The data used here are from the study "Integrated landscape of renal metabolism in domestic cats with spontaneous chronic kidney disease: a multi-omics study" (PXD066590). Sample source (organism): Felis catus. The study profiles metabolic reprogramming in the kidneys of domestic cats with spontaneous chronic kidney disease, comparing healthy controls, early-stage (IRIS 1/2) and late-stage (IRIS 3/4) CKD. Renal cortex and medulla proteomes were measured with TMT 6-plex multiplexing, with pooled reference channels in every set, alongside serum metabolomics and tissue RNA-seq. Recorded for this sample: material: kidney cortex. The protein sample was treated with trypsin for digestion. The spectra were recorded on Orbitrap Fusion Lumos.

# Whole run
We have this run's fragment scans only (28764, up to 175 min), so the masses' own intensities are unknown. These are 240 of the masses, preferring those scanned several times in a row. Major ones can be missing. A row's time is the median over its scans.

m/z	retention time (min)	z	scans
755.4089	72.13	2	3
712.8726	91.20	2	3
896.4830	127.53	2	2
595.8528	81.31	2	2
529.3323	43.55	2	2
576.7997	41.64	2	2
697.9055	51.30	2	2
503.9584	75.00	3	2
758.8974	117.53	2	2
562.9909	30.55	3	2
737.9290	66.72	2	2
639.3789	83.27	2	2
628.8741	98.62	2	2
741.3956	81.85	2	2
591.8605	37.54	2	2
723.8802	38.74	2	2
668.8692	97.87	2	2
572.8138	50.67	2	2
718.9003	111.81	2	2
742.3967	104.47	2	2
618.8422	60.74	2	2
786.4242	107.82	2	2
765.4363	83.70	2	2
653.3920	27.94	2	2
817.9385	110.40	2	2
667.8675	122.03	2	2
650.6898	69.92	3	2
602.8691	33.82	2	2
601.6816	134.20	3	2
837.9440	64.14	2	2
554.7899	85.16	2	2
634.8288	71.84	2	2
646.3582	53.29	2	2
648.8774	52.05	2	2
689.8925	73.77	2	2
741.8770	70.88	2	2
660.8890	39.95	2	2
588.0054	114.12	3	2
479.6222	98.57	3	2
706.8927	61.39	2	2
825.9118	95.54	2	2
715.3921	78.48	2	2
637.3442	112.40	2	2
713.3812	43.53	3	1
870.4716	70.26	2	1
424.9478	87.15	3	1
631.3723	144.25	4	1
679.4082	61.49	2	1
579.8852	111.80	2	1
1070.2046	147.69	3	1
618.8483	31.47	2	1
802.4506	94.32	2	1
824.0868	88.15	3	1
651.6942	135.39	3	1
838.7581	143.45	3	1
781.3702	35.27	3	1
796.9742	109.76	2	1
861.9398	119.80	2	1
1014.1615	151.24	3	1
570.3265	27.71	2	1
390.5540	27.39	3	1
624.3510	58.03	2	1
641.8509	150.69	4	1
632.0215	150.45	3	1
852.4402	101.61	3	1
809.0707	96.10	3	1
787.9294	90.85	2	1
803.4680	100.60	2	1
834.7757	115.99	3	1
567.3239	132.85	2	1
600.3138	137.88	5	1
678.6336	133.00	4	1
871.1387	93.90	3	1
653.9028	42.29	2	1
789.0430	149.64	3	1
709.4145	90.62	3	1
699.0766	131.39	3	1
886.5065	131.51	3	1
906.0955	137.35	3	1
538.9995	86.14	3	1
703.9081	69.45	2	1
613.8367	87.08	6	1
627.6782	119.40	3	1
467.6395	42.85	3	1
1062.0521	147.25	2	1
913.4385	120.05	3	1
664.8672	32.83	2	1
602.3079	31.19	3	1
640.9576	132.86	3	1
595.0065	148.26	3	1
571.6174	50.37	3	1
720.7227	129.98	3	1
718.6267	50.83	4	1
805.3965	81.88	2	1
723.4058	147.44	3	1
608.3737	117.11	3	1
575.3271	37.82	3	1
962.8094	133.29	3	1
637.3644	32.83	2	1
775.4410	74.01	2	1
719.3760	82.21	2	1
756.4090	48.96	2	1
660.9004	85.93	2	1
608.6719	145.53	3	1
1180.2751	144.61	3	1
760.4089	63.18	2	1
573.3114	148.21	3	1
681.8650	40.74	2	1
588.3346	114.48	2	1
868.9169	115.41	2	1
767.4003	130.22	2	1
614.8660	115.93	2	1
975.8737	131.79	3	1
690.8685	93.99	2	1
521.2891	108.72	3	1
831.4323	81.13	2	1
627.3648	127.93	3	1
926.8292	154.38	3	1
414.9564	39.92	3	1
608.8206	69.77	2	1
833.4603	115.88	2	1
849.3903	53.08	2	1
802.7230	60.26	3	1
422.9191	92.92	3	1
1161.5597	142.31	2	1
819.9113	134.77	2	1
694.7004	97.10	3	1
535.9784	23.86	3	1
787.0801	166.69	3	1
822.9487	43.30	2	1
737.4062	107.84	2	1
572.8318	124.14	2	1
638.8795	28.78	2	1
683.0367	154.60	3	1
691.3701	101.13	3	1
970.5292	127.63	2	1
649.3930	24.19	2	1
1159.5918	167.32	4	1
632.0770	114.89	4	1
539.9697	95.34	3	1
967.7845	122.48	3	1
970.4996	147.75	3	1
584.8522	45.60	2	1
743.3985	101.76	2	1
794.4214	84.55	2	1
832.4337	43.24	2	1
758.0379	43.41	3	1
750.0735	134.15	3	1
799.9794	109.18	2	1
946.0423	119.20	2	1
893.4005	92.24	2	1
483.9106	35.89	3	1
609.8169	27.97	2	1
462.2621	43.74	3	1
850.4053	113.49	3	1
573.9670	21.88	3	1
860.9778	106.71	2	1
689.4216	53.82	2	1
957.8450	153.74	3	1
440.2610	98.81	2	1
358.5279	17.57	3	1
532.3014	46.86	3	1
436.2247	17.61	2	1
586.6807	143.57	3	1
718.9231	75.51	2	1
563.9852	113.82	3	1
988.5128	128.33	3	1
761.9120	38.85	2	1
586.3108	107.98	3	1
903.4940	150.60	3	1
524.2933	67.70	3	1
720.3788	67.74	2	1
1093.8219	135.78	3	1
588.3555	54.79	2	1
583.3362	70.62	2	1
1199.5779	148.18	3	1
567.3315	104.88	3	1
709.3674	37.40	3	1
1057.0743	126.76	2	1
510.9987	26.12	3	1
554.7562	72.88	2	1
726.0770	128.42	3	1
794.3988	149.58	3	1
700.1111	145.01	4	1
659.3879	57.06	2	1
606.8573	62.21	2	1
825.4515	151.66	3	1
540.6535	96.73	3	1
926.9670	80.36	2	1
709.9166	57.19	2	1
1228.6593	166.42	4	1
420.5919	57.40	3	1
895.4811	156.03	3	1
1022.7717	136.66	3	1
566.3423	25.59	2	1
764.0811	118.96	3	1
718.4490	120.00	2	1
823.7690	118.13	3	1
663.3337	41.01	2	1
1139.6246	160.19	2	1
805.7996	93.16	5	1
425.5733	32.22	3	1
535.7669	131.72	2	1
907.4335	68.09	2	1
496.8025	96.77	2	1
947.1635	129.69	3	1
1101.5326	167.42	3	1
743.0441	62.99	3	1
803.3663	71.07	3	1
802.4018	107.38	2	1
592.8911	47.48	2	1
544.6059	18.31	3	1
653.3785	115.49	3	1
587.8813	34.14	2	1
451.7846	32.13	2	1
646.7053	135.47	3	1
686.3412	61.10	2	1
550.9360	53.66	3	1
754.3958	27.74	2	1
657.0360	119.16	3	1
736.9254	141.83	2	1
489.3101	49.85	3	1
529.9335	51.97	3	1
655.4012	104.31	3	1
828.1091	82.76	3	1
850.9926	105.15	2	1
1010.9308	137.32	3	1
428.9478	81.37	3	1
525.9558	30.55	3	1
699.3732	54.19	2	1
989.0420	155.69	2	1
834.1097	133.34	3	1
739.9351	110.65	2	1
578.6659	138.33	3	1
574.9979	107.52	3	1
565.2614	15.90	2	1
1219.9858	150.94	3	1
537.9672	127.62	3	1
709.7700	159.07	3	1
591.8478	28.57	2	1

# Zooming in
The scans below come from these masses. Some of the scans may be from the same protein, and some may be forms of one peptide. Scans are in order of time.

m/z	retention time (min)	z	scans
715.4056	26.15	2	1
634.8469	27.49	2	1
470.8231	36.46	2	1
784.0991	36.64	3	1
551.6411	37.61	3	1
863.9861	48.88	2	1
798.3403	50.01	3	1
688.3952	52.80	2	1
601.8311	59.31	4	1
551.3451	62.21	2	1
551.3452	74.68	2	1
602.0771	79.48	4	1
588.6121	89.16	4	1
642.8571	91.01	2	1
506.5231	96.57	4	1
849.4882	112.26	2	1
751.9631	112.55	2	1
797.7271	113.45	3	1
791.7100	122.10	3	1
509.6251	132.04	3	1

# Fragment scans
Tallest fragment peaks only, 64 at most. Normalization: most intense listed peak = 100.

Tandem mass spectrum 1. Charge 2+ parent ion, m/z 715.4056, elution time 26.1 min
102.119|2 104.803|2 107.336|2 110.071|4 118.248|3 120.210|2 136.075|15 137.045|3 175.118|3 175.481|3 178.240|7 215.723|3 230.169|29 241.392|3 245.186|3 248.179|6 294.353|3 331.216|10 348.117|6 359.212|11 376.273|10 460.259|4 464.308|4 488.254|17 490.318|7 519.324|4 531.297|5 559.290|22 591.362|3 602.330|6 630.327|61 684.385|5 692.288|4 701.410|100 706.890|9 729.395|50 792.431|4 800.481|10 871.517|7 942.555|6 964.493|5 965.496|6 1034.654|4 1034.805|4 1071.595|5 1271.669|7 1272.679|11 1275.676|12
Ion assignments: y4 at 701.410 | b4 at 630.327 | b5 at 729.395 | whole tag at 230.169 | b3 at 559.290 | b2 at 488.254 | b1 at 359.212 | a1 at 331.216 | y5 at 800.481 | y1 at 376.273 | precursor-NH3++ at 706.890 | y2 at 490.318 | y6 at 871.517 | a4 at 602.330 | y7 at 942.555 | y4-NH3 at 684.385 | y8 at 1071.595 | a3 at 531.297 | a2 at 460.259
Ranking:
* [+229.1629]-EEAAVPNNK[+229.1629] - 0.99

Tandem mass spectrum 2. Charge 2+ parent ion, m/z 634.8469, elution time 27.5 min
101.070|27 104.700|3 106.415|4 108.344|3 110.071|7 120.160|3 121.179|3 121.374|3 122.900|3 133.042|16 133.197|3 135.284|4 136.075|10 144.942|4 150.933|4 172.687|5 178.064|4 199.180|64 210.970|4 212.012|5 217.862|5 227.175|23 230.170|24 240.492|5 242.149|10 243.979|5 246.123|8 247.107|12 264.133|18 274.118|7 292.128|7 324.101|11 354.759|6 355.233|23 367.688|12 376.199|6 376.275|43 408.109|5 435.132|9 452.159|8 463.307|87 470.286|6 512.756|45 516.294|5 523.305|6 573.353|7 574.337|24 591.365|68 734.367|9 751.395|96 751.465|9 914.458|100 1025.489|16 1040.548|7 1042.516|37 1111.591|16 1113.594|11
Ion assignments: none
Ranking: no peptide assigned

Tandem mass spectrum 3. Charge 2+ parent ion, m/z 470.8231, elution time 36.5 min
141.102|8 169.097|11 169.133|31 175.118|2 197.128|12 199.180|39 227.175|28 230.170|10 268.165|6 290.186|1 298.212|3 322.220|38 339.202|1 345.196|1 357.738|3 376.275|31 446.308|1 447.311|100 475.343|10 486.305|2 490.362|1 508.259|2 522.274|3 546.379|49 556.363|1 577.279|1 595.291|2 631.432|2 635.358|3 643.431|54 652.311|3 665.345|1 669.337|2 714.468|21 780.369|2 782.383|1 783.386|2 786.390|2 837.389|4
Ion assignments: y2 at 447.311 | y4 at 643.431 | y3 at 546.379 | a2 at 199.180 | y4++ at 322.220 | y1 at 376.275 | int PV-CO at 169.133 | b2 at 227.175 | y5 at 714.468 | int PV at 197.128 | int AP at 169.097 | whole tag at 230.170 | int AP-CO at 141.102 | int APV at 268.165 | b3 at 298.212 | y5++ at 357.738 | int APVA at 339.202
Ranking:
* LIAPVAK[+229.1629] - 0.95

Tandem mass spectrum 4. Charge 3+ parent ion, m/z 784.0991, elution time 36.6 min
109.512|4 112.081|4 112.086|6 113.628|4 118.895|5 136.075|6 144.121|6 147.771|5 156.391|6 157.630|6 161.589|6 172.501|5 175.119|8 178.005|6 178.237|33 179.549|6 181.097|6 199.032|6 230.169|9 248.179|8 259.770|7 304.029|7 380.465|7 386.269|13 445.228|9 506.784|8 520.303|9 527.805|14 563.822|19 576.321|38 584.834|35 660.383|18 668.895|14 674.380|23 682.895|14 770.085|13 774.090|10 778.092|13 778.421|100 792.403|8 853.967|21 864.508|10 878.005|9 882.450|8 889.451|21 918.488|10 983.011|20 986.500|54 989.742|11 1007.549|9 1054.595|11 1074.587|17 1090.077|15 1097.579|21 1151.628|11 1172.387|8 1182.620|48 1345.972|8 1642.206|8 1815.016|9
Ion assignments: precursor-NH3+++ at 778.421 | y10 at 986.500 | y12 at 1182.620 | b8-NH3++ at 576.321 | b8++ at 584.834 | b10-NH3++ at 674.380 | y9 at 889.451 | y17++ at 853.967 | y19++ at 983.011 | b10++ at 682.895 | precursor-H2O+++ at 778.092 | b1 at 386.269 | b8-NH3 at 1151.628 | y18++ at 918.488 | y9++ at 445.228 | whole tag at 230.169 | b14++ at 878.005 | y8 at 792.403 | b6-NH3 at 882.450 | y1 at 175.119 | b7++ at 506.784 | R-NH3 immonium at 112.086 | Y immonium at 136.075
Ranking:
* [+229.1629]-REEAPSLRPVPPPVSGGGYR - 0.99

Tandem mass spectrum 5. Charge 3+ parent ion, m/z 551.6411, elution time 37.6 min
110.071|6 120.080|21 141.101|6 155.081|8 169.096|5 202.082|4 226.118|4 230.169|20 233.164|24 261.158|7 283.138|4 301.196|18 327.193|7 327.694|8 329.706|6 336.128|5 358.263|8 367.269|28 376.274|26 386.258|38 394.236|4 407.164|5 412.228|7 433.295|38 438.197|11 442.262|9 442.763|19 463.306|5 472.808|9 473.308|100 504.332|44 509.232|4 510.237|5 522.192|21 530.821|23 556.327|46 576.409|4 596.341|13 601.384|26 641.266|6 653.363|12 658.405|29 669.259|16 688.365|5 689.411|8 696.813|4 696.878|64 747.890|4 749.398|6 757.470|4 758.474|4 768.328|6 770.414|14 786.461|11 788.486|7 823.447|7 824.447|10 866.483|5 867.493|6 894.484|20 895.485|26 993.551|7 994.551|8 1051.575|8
Ion assignments: none
Ranking: not identified

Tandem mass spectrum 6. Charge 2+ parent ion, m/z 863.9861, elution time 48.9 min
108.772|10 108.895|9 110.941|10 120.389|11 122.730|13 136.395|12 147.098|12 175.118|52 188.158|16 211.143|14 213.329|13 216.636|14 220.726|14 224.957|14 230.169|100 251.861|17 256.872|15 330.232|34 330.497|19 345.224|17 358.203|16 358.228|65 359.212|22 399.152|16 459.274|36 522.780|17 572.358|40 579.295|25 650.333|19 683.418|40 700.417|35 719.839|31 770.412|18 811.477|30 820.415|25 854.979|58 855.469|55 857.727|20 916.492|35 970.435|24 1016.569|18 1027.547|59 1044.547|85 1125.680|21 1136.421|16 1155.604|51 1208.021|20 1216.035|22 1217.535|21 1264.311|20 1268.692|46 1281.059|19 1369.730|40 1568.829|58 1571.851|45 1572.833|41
Ion assignments: whole tag at 230.169 | b7 at 1044.547 | b1 at 358.228 | y9 at 1027.547 | precursor-H2O++ at 854.979 | precursor-NH3++ at 855.469 | y1 at 175.118 | y10 at 1155.604 | y11 at 1268.692 | y12 at 1369.730 | b3 at 572.358 | y6 at 683.418 | b2 at 459.274 | b6 at 916.492 | b4 at 700.417 | a1 at 330.232 | y7 at 811.477 | y3 at 345.224 | int PL at 211.143
Ranking:
* [+229.1629]-QTLQSEQPLQVAR - 0.99

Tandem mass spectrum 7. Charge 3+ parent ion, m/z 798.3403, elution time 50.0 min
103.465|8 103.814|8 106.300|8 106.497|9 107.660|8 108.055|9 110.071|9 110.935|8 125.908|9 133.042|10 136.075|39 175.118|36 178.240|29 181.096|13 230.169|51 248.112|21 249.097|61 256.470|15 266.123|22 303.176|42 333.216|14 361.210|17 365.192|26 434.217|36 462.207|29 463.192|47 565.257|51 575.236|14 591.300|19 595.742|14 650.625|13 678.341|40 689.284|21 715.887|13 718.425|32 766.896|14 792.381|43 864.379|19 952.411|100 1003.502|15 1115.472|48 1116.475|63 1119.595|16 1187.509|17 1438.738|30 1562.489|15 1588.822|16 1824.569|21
Ion assignments: y7 at 952.411 | y8 M+1 at 1116.475 | b2-NH3 at 249.097 | y4 at 565.257 | y8 at 1115.472 | b4-NH3 at 463.192 | y6 at 792.381 | y2 at 303.176 | y5 at 678.341 | Y immonium at 136.075 | y1 at 175.118 | y3 at 434.217 | b4-H2O at 462.207 | b3 at 365.192 | b2 at 266.123 | b6-NH3 at 689.284 | b2-H2O at 248.112 | b8 at 864.379 | b12-NH3++ at 595.742 | C(cam) immonium at 133.042 | H immonium at 110.071
Ranking:
* QHVDPEGTGGNDAYC[+57.0215]NLMMQR - 0.99

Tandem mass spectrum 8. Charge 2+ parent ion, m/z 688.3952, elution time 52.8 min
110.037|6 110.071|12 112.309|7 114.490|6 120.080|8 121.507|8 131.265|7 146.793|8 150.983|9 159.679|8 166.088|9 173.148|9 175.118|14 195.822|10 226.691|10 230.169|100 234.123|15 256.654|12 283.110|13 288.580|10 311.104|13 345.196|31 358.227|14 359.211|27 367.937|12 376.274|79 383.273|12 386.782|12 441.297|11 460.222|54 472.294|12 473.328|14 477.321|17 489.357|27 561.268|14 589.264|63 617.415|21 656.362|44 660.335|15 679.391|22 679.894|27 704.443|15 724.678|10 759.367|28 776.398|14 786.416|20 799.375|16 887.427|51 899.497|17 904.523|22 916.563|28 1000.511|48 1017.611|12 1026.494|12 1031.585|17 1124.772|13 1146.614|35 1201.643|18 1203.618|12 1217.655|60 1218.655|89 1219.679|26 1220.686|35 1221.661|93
Ion assignments: whole tag at 230.169 | y1 at 376.274 | b3 at 589.264 | b2 at 460.222 | b6 at 887.427 | b7 at 1000.511 | b1 at 345.196 | b5 at 759.367 | y6 at 916.563 | precursor-H2O++ M+1 at 679.894 | y2 at 489.357 | precursor-H2O++ at 679.391 | y3 at 617.415 | y7 at 1031.585 | a3 at 561.268
Ranking:
* [+229.1629]-DDEVAQLK[+229.1629] - 0.99

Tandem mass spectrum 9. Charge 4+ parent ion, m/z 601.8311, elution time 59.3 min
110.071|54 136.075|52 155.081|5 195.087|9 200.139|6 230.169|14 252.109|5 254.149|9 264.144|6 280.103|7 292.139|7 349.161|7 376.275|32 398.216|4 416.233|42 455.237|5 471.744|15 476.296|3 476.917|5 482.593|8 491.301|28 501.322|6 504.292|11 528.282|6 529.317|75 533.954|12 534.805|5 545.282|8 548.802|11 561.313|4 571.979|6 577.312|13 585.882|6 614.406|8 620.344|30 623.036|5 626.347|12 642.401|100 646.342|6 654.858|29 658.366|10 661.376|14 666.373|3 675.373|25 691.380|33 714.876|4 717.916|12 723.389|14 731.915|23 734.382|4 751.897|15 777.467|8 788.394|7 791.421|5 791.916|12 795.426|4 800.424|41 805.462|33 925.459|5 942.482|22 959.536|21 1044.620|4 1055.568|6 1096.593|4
Ion assignments: b4 at 642.401 | b3 at 529.317 | H immonium at 110.071 | Y immonium at 136.075 | b2 at 416.233 | y13++ at 800.424 | b5 at 805.462 | y4 at 691.380 | y1 at 376.275 | y3 at 620.344 | y10++ at 654.858 | y2 at 491.301 | b11++ at 675.373 | b12++ at 731.915 | y6 at 942.482 | b7 at 959.536 | y6++ at 471.744 | y12++ at 751.897 | whole tag at 230.169 | y11++ at 723.389 | b9++ at 577.312 | y13-NH3++ at 791.916 | y9++ at 626.347 | y13+++ at 533.954 | b8++ at 548.802 | int GPV at 254.149 | int GH at 195.087 | y11+++ at 482.593 | a4 at 614.406 | a5 at 777.467 | int PGHGPV at 545.282 | int PGH at 292.139 | int PGHG at 349.161 | y5-NH3 at 788.394 | y7++ at 528.282 | b14+++ at 571.979 | y10-NH3++ at 646.342 | a3 at 501.322 | y7 at 1055.568 | int HN at 252.109 | y13-H2O++ at 791.421 | y6-NH3 at 925.459 | int PG at 155.081 | int PVIHN at 561.313 | y11-NH3++ at 714.876 | b8 at 1096.593 | b11-H2O++ at 666.373
Ranking:
* [+229.1629]-ADIIYPGHGPVIHNAEDK[+229.1629] - 0.99

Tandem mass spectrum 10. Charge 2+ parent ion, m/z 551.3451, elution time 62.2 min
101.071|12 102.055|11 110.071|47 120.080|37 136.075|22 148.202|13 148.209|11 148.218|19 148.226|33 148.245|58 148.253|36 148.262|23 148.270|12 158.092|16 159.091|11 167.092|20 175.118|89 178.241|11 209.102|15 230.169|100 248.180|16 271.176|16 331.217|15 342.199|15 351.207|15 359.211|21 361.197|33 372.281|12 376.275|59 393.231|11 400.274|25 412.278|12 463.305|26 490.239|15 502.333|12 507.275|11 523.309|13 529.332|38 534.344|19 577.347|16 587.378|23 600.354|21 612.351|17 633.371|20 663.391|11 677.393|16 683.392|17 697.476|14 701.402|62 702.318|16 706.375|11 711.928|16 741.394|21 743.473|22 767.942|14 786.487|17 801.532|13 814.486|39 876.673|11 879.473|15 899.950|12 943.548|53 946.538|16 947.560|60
Ion assignments: whole tag at 230.169 | y1 at 175.118 | b4 at 701.402 | b5 at 814.486 | y6 at 743.473 | b3 at 600.354 | b1 at 359.211 | b4-H2O at 683.392 | a5 at 786.487 | y1-NH3 at 158.092 | y2-NH3 at 271.176 | a1 at 331.217 | y4 at 502.333 | Q immonium at 101.071 | E immonium at 102.055
Ranking:
* [+229.1629]-ELQTILR - 0.40

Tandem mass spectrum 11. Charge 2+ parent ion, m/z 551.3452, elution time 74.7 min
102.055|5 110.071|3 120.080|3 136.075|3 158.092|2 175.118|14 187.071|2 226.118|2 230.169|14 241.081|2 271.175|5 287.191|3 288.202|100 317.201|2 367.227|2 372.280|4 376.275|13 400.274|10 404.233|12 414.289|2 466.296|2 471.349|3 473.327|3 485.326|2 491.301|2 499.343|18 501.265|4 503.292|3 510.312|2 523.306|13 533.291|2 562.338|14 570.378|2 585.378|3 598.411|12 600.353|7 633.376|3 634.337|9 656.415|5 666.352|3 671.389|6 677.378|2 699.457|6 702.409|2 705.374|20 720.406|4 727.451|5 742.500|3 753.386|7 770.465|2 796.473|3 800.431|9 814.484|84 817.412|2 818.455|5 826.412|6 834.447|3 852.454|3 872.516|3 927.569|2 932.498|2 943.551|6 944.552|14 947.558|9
Ion assignments: y2 at 288.202 | b6 at 814.484 | b3 at 499.343 | y1 at 175.118 | whole tag at 230.169 | b4 at 598.411 | b2 at 400.274 | b5 at 699.457 | y2-NH3 at 271.175 | a2 at 372.280 | b1 at 287.191 | a3 at 471.349 | b6-H2O at 796.473 | y6 at 702.409 | y1-NH3 at 158.092 | b7 at 927.569
Ranking:
* [+229.1629]-GLVVTDLR - 0.98

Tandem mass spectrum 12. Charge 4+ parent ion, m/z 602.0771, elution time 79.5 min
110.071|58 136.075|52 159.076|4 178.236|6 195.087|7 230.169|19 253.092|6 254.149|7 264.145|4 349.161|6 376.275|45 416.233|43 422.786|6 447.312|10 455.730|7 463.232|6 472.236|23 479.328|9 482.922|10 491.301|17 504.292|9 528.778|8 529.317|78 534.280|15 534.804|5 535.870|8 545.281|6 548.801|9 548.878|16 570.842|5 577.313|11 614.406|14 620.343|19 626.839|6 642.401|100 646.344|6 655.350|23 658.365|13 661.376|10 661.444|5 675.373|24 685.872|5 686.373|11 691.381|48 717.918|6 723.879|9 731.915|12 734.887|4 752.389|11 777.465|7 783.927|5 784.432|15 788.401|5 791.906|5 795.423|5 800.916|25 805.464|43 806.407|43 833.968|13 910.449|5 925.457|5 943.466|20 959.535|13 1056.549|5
Against scan 9, this peptide measures about 0.98 Da heavier. Recurring here: that scan's b8++, b9++, b11++, b12++, y1, y2, y3 and y4. Shifted by that mass, divided by the ion's charge: scan 9's y6 to 943.466, y6++ to 472.236, y7 to 1056.549, y7++ to 528.778, y9++ to 626.839.
Ion assignments: b4 at 642.401 | b3 at 529.317 | H immonium at 110.071 | Y immonium at 136.075 | y4 at 691.381 | y1 at 376.275 | y5 at 806.407 | b5 at 805.464 | b2 at 416.233 | y13++ at 800.916 | b11++ at 675.373 | y6++ at 472.236 | y10++ at 655.350 | y6 at 943.466 | whole tag at 230.169 | y3 at 620.343 | y2 at 491.301 | y13+++ at 534.280 | a4 at 614.406 | b7 at 959.535 | b12++ at 731.915 | y12++ at 752.389 | b9++ at 577.313 | y11+++ at 482.922 | b8++ at 548.801 | y11++ at 723.879 | y7++ at 528.778 | int GPV at 254.149 | a5 at 777.465 | int GH at 195.087 | y10-H2O++ at 646.344 | int PGHGPV at 545.281 | y9++ at 626.839 | y6-H2O++ at 463.232 | int PGHG at 349.161 | int HN[+0.9840] at 253.092 | y6-H2O at 925.457 | y7 at 1056.549 | y13-H2O++ at 791.906 | y5-H2O at 788.401
Ranking:
* [+229.1629]-ADIIYPGHGPVIHN[+0.9840]AEDK[+229.1629] - 0.99

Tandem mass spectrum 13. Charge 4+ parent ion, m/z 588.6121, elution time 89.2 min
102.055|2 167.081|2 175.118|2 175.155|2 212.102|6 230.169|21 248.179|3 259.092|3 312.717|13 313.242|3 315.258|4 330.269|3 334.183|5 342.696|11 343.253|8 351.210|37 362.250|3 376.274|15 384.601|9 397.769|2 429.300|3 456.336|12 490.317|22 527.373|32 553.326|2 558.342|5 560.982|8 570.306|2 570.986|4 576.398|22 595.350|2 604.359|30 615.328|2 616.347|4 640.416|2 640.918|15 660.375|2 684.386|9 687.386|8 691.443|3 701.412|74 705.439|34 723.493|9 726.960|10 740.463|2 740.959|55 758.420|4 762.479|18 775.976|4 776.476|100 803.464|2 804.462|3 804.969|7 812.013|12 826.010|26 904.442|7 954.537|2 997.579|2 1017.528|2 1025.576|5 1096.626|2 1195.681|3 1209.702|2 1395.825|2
Against scan 1, the neutral mass is about 921.62 Da heavier. Recurring here: scan 1's y1, y2 and y4.
Ion assignments: b11++ at 776.476 | y4 at 701.412 | b10++ at 740.959 | y4++ at 351.210 | b9++ at 705.439 | b3 at 527.373 | y3 at 604.359 | b12++ at 826.010 | b7++ at 576.398 | y2 at 490.317 | whole tag at 230.169 | y1 at 376.274 | b8++ at 640.918 | b2 at 456.336 | y4-NH3++ at 342.696 | b5 at 723.493 | y4-NH3 at 684.386 | b1 at 343.253 | int AK[+229.1629]EE at 687.386 | int PN at 212.102 | int AK[+229.1629]E at 558.342 | int K[+229.1629]EE at 616.347 | a1 at 315.258 | int EE at 259.092 | int AK[+229.1629] at 429.300 | E immonium at 102.055
Ranking:
* [+229.1629]-LIAPVAK[+229.1629]EEAAVPNNK[+229.1629] - 0.99

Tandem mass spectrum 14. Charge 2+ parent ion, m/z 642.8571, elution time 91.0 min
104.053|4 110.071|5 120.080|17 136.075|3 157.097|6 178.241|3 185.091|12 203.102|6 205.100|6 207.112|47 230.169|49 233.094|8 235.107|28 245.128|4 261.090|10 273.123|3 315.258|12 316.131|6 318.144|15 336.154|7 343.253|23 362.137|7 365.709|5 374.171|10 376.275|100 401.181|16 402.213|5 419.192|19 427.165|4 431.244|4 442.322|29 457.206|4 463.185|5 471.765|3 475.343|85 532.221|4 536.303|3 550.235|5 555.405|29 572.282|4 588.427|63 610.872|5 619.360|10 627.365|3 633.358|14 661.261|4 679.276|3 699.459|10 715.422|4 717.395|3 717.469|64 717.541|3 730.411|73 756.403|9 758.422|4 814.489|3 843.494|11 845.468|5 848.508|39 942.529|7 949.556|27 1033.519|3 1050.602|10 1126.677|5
Ion assignments: y1 at 376.275 | y2 at 475.343 | y4 at 717.469 | y3 at 588.427 | whole tag at 230.169 | a2 at 207.112 | y5 at 848.508 | b2 at 235.107 | y6 at 949.556 | b4-H2O at 419.192 | F immonium at 120.080 | b3-H2O at 318.144 | int TT-H2O at 185.091 | int MEL at 374.171 | y4-H2O at 699.459 | y7 at 1050.602 | int ME at 261.090 | int TM at 233.094 | b3 at 336.154 | int TME at 362.137 | int TM-CO at 205.100 | int TT at 203.102 | int TTME at 463.185 | b5-H2O at 550.235 | M immonium at 104.053 | b6-H2O at 679.276
Ranking:
* SFTTMELVK[+229.1629] - 0.99

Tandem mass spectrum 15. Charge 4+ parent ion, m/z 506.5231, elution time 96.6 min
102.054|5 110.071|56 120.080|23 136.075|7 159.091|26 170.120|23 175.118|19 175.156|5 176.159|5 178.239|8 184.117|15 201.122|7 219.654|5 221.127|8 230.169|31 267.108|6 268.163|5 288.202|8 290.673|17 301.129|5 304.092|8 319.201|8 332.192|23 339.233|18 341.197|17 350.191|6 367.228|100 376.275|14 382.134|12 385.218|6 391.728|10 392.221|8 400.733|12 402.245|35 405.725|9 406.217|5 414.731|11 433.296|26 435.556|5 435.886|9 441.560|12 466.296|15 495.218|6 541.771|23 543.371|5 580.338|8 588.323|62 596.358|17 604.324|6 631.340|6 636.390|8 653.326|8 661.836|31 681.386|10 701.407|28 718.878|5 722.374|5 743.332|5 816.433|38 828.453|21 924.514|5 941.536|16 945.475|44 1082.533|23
Ion assignments: b1 at 367.228 | y4 at 588.323 | H immonium at 110.071 | y7 at 945.475 | y6 at 816.433 | y3 at 402.245 | whole tag at 230.169 | b9++ at 661.836 | y5 at 701.407 | W immonium at 159.091 | y8++ at 541.771 | y8 at 1082.533 | F immonium at 120.080 | b4-H2O++ at 332.192 | b5 at 828.453 | y1 at 175.118 | a1 at 339.233 | b4++ at 341.197 | b3++ at 290.673 | b6 at 941.536 | b2 at 466.296 | b1++ at 184.117 | int HED at 382.134 | b9+++ at 441.560 | b5++ at 414.731 | b4 at 681.386 | b5-H2O++ at 405.725 | b9-NH3++ at 653.326 | y2 at 288.202 | b3 at 580.338 | y3-NH3 at 385.218 | int HE at 267.108 | int IHED at 495.218 | b8++ at 604.324 | b6-NH3 at 924.514 | y11++ at 722.374 | E immonium at 102.054 | b5-NH3++ at 406.217 | int WN at 301.129
Ranking:
* [+229.1629]-HVNTFIHEDIWNIR - 0.99

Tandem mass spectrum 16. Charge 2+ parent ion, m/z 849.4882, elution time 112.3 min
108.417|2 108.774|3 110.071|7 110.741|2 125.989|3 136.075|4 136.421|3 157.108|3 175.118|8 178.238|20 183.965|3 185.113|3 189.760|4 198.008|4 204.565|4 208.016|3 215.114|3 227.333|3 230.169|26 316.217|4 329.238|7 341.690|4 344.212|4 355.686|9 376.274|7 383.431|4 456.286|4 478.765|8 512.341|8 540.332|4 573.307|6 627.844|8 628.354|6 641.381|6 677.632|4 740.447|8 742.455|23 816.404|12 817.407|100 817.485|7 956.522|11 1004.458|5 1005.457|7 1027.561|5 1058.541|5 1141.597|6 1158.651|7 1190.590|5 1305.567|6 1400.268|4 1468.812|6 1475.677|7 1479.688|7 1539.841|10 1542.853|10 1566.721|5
Ion assignments: whole tag at 230.169 | y7 at 742.455 | b8 at 956.522 | y1 at 175.118 | b6 at 740.447 | a4 at 512.341 | y11 at 1158.651 | b5 at 641.381 | b10 at 1141.597 | b9 at 1027.561 | b4 at 540.332 | b2 at 344.212 | a2 at 316.217 | y2-NH3 at 215.114 | y1-H2O at 157.108
Ranking:
* [+229.1629]-GGPVTVTDANLVLGR - 0.99

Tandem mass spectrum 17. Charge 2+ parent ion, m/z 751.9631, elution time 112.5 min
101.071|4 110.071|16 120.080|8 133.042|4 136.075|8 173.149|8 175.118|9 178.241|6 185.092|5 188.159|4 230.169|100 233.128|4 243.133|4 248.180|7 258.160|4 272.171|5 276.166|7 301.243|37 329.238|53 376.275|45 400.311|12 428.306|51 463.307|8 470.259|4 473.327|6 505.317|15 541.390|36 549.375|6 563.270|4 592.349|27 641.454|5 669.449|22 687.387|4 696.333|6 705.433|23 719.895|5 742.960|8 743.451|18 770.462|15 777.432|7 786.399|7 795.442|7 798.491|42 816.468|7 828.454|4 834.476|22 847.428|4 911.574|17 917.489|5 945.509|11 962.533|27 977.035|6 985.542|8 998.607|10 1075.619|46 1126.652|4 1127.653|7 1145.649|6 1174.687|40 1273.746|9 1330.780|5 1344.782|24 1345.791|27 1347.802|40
Ion assignments: whole tag at 230.169 | b1 at 329.238 | b2 at 428.306 | y7 at 1075.619 | y1 at 376.275 | b5 at 798.491 | y8 at 1174.687 | a1 at 301.243 | b3 at 541.390 | y6 at 962.533 | y3 at 592.349 | y4 at 705.433 | b4 at 669.449 | y5 at 834.476 | precursor-NH3++ at 743.451 | b6 at 911.574 | y2 at 505.317 | a2 at 400.311 | y6-NH3 at 945.509 | b7 at 998.607 | precursor-H2O++ at 742.960 | y5-H2O at 816.468 | b8 at 1127.653 | a4 at 641.454 | Q immonium at 101.071 | int VLQE at 470.259 | int EL at 243.133
Ranking:
* [+229.1629]-VVLQELSEK[+229.1629] - 0.99

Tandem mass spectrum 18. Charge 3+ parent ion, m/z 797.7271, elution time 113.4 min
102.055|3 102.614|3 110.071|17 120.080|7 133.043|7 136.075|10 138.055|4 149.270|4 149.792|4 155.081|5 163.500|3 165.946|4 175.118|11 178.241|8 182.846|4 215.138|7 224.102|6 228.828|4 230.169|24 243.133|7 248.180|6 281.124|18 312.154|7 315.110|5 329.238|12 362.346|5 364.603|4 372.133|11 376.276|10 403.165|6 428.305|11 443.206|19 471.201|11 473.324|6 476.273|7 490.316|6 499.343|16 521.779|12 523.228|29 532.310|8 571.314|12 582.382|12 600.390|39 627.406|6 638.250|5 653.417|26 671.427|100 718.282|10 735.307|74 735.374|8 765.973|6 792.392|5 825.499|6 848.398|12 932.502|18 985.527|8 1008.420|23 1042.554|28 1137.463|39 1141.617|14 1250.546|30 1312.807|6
Ion assignments: b5 at 671.427 | y6 at 735.307 | y9 at 1137.463 | b4 at 600.390 | y10 at 1250.546 | y4 at 523.228 | b9 at 1042.554 | b5-H2O at 653.417 | whole tag at 230.169 | y8 at 1008.420 | b3 at 499.343 | b10 at 1141.617 | b4-H2O at 582.382 | y7 at 848.398 | b1 at 329.238 | y1 at 175.118 | int PGC[+57.0215]G at 372.133 | int PGC[+57.0215]GV at 471.201 | b2 at 428.305 | y6-NH3 at 718.282 | b8 at 985.527 | C(cam) immonium at 133.043 | int IE-CO at 215.138 | int IE at 243.133 | int IEC[+57.0215] at 403.165 | b7 at 825.499 | int PG at 155.081 | int PGC[+57.0215] at 315.110 | y5 at 638.250 | E immonium at 102.055
Ranking:
* [+229.1629]-VVATAPGC[+57.0215]GVIEC[+57.0215]IPDC[+57.0215]TSR - 0.99

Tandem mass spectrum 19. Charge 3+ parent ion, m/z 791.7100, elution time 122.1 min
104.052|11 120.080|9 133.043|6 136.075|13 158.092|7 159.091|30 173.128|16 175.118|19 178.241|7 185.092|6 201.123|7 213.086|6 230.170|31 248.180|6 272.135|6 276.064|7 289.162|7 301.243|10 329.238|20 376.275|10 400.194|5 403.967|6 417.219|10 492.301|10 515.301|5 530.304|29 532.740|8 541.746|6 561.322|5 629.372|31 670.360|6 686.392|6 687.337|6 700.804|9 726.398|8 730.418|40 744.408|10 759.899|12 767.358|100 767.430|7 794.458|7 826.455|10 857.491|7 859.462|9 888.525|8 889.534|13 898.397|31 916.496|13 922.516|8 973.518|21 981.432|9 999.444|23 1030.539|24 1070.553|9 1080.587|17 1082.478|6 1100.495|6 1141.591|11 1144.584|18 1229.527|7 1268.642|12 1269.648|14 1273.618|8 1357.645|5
Ion assignments: b4 at 767.358 | y6 at 730.418 | whole tag at 230.170 | b5 at 898.397 | y5 at 629.372 | W immonium at 159.091 | y4 at 530.304 | y9 at 1030.539 | b6 at 999.444 | y8 at 973.518 | b1 at 329.238 | y1 at 175.118 | y10 at 1144.584 | int TV-CO at 173.128 | Y immonium at 136.075 | y7 at 916.496 | M immonium at 104.052 | y3 at 417.219 | a1 at 301.243 | b2 at 492.301 | b6-H2O at 981.432 | y11 at 1273.618 | int TV at 201.123 | b8 at 1229.527 | y1-NH3 at 158.092 | y2 at 289.162 | int C[+57.0215]D at 276.064 | b7-H2O at 1082.478 | b7 at 1100.495 | y2-NH3 at 272.135 | C(cam) immonium at 133.043 | y12-NH3 at 1357.645 | y3-NH3 at 400.194
Ranking:
* [+229.1629]-VYC[+57.0215]DMTTENGGWTVIQNR - 0.99

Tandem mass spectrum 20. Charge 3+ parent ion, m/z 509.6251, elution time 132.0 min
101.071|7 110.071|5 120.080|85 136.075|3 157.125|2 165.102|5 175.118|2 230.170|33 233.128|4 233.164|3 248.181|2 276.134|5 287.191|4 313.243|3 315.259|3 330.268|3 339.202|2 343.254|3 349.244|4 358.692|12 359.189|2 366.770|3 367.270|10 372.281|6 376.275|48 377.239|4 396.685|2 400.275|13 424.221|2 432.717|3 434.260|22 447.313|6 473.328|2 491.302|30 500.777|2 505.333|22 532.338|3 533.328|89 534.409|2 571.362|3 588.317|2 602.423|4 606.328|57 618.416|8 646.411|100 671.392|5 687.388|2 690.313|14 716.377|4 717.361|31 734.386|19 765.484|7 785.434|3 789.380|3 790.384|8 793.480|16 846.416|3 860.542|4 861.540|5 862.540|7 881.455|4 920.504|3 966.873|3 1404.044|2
Ion assignments: b4 at 646.411 | b3 at 533.328 | F immonium at 120.080 | y3 at 606.328 | y1 at 376.275 | whole tag at 230.170 | y4-NH3 at 717.361 | y2 at 491.302 | b2 at 434.260 | a3 at 505.333 | y4 at 734.386 | b5 at 793.480 | y4-H2O++ at 358.692 | a4 at 618.416 | a5 at 765.484 | Q immonium at 101.071 | int FQ at 276.134 | b1 at 377.239 | a1 at 349.244 | y4-H2O at 716.377 | y5 at 881.455 | y5-NH3++ at 432.717 | y3-H2O at 588.317
Ranking:
* [+229.1629]-FGVLFQDDK[+229.1629] - 0.99

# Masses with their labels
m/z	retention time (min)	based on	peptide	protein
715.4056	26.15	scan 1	[+229.1629]-EEAAVPNNK[+229.1629]	LDHB
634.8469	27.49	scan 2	no label	-
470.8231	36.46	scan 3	LIAPVAK[+229.1629]	LDHB
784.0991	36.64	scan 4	[+229.1629]-REEAPSLRPVPPPVSGGGYR	FGB
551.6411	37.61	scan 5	no label	-
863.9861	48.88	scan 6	[+229.1629]-QTLQSEQPLQVAR	PSMC2
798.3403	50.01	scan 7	QHVDPEGTGGNDAYC[+57.0215]NLMMQR	RNASE4
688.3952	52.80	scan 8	[+229.1629]-DDEVAQLK[+229.1629]	LDHB
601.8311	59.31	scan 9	[+229.1629]-ADIIYPGHGPVIHNAEDK[+229.1629]	LACTB2
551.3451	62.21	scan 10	[+229.1629]-ELQTILR (only a guess)	CAPN2, if the peptide is right
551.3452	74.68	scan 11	[+229.1629]-GLVVTDLR	Chitinase domain-containing protein 1 (A0ABI7W529)
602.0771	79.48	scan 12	[+229.1629]-ADIIYPGHGPVIHN[+0.9840]AEDK[+229.1629]	LACTB2
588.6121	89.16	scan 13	[+229.1629]-LIAPVAK[+229.1629]EEAAVPNNK[+229.1629]	LDHB
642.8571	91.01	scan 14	SFTTMELVK[+229.1629]	LACTB2
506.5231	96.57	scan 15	[+229.1629]-HVNTFIHEDIWNIR	RNASE4
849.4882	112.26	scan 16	[+229.1629]-GGPVTVTDANLVLGR	OPLAH
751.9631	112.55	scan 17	[+229.1629]-VVLQELSEK[+229.1629]	OPTN
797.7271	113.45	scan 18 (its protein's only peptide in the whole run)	[+229.1629]-VVATAPGC[+57.0215]GVIEC[+57.0215]IPDC[+57.0215]TSR	PI4KA (rests on one peptide)
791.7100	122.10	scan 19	[+229.1629]-VYC[+57.0215]DMTTENGGWTVIQNR	FGB
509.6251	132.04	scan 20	[+229.1629]-FGVLFQDDK[+229.1629]	ABRACL

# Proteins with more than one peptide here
- Scans 1, 3, 8 and 13: 4 peptides of L-lactate dehydrogenase (LDHB, A0ABI7YQD8). These scans cover residues 25-40 and 328-335 of its 351 residues.
- Scans 4 and 19: 2 peptides of Fibrinogen beta chain (FGB, A0ABI7Z0Z5). These scans cover residues 93-112 and 308-325 of its 531 residues.
- Scans 7 and 15: 2 peptides of Ribonuclease 4 (RNASE4, A0ABI7XWQ2). These scans cover residues 37-57 and 67-80 of its 145 residues.
- Scans 9, 12 and 14: 2 peptides of Endoribonuclease LACTB2 (LACTB2, A0ABI7W6Y1). These scans cover residues 192-209 and 235-243 of its 288 residues.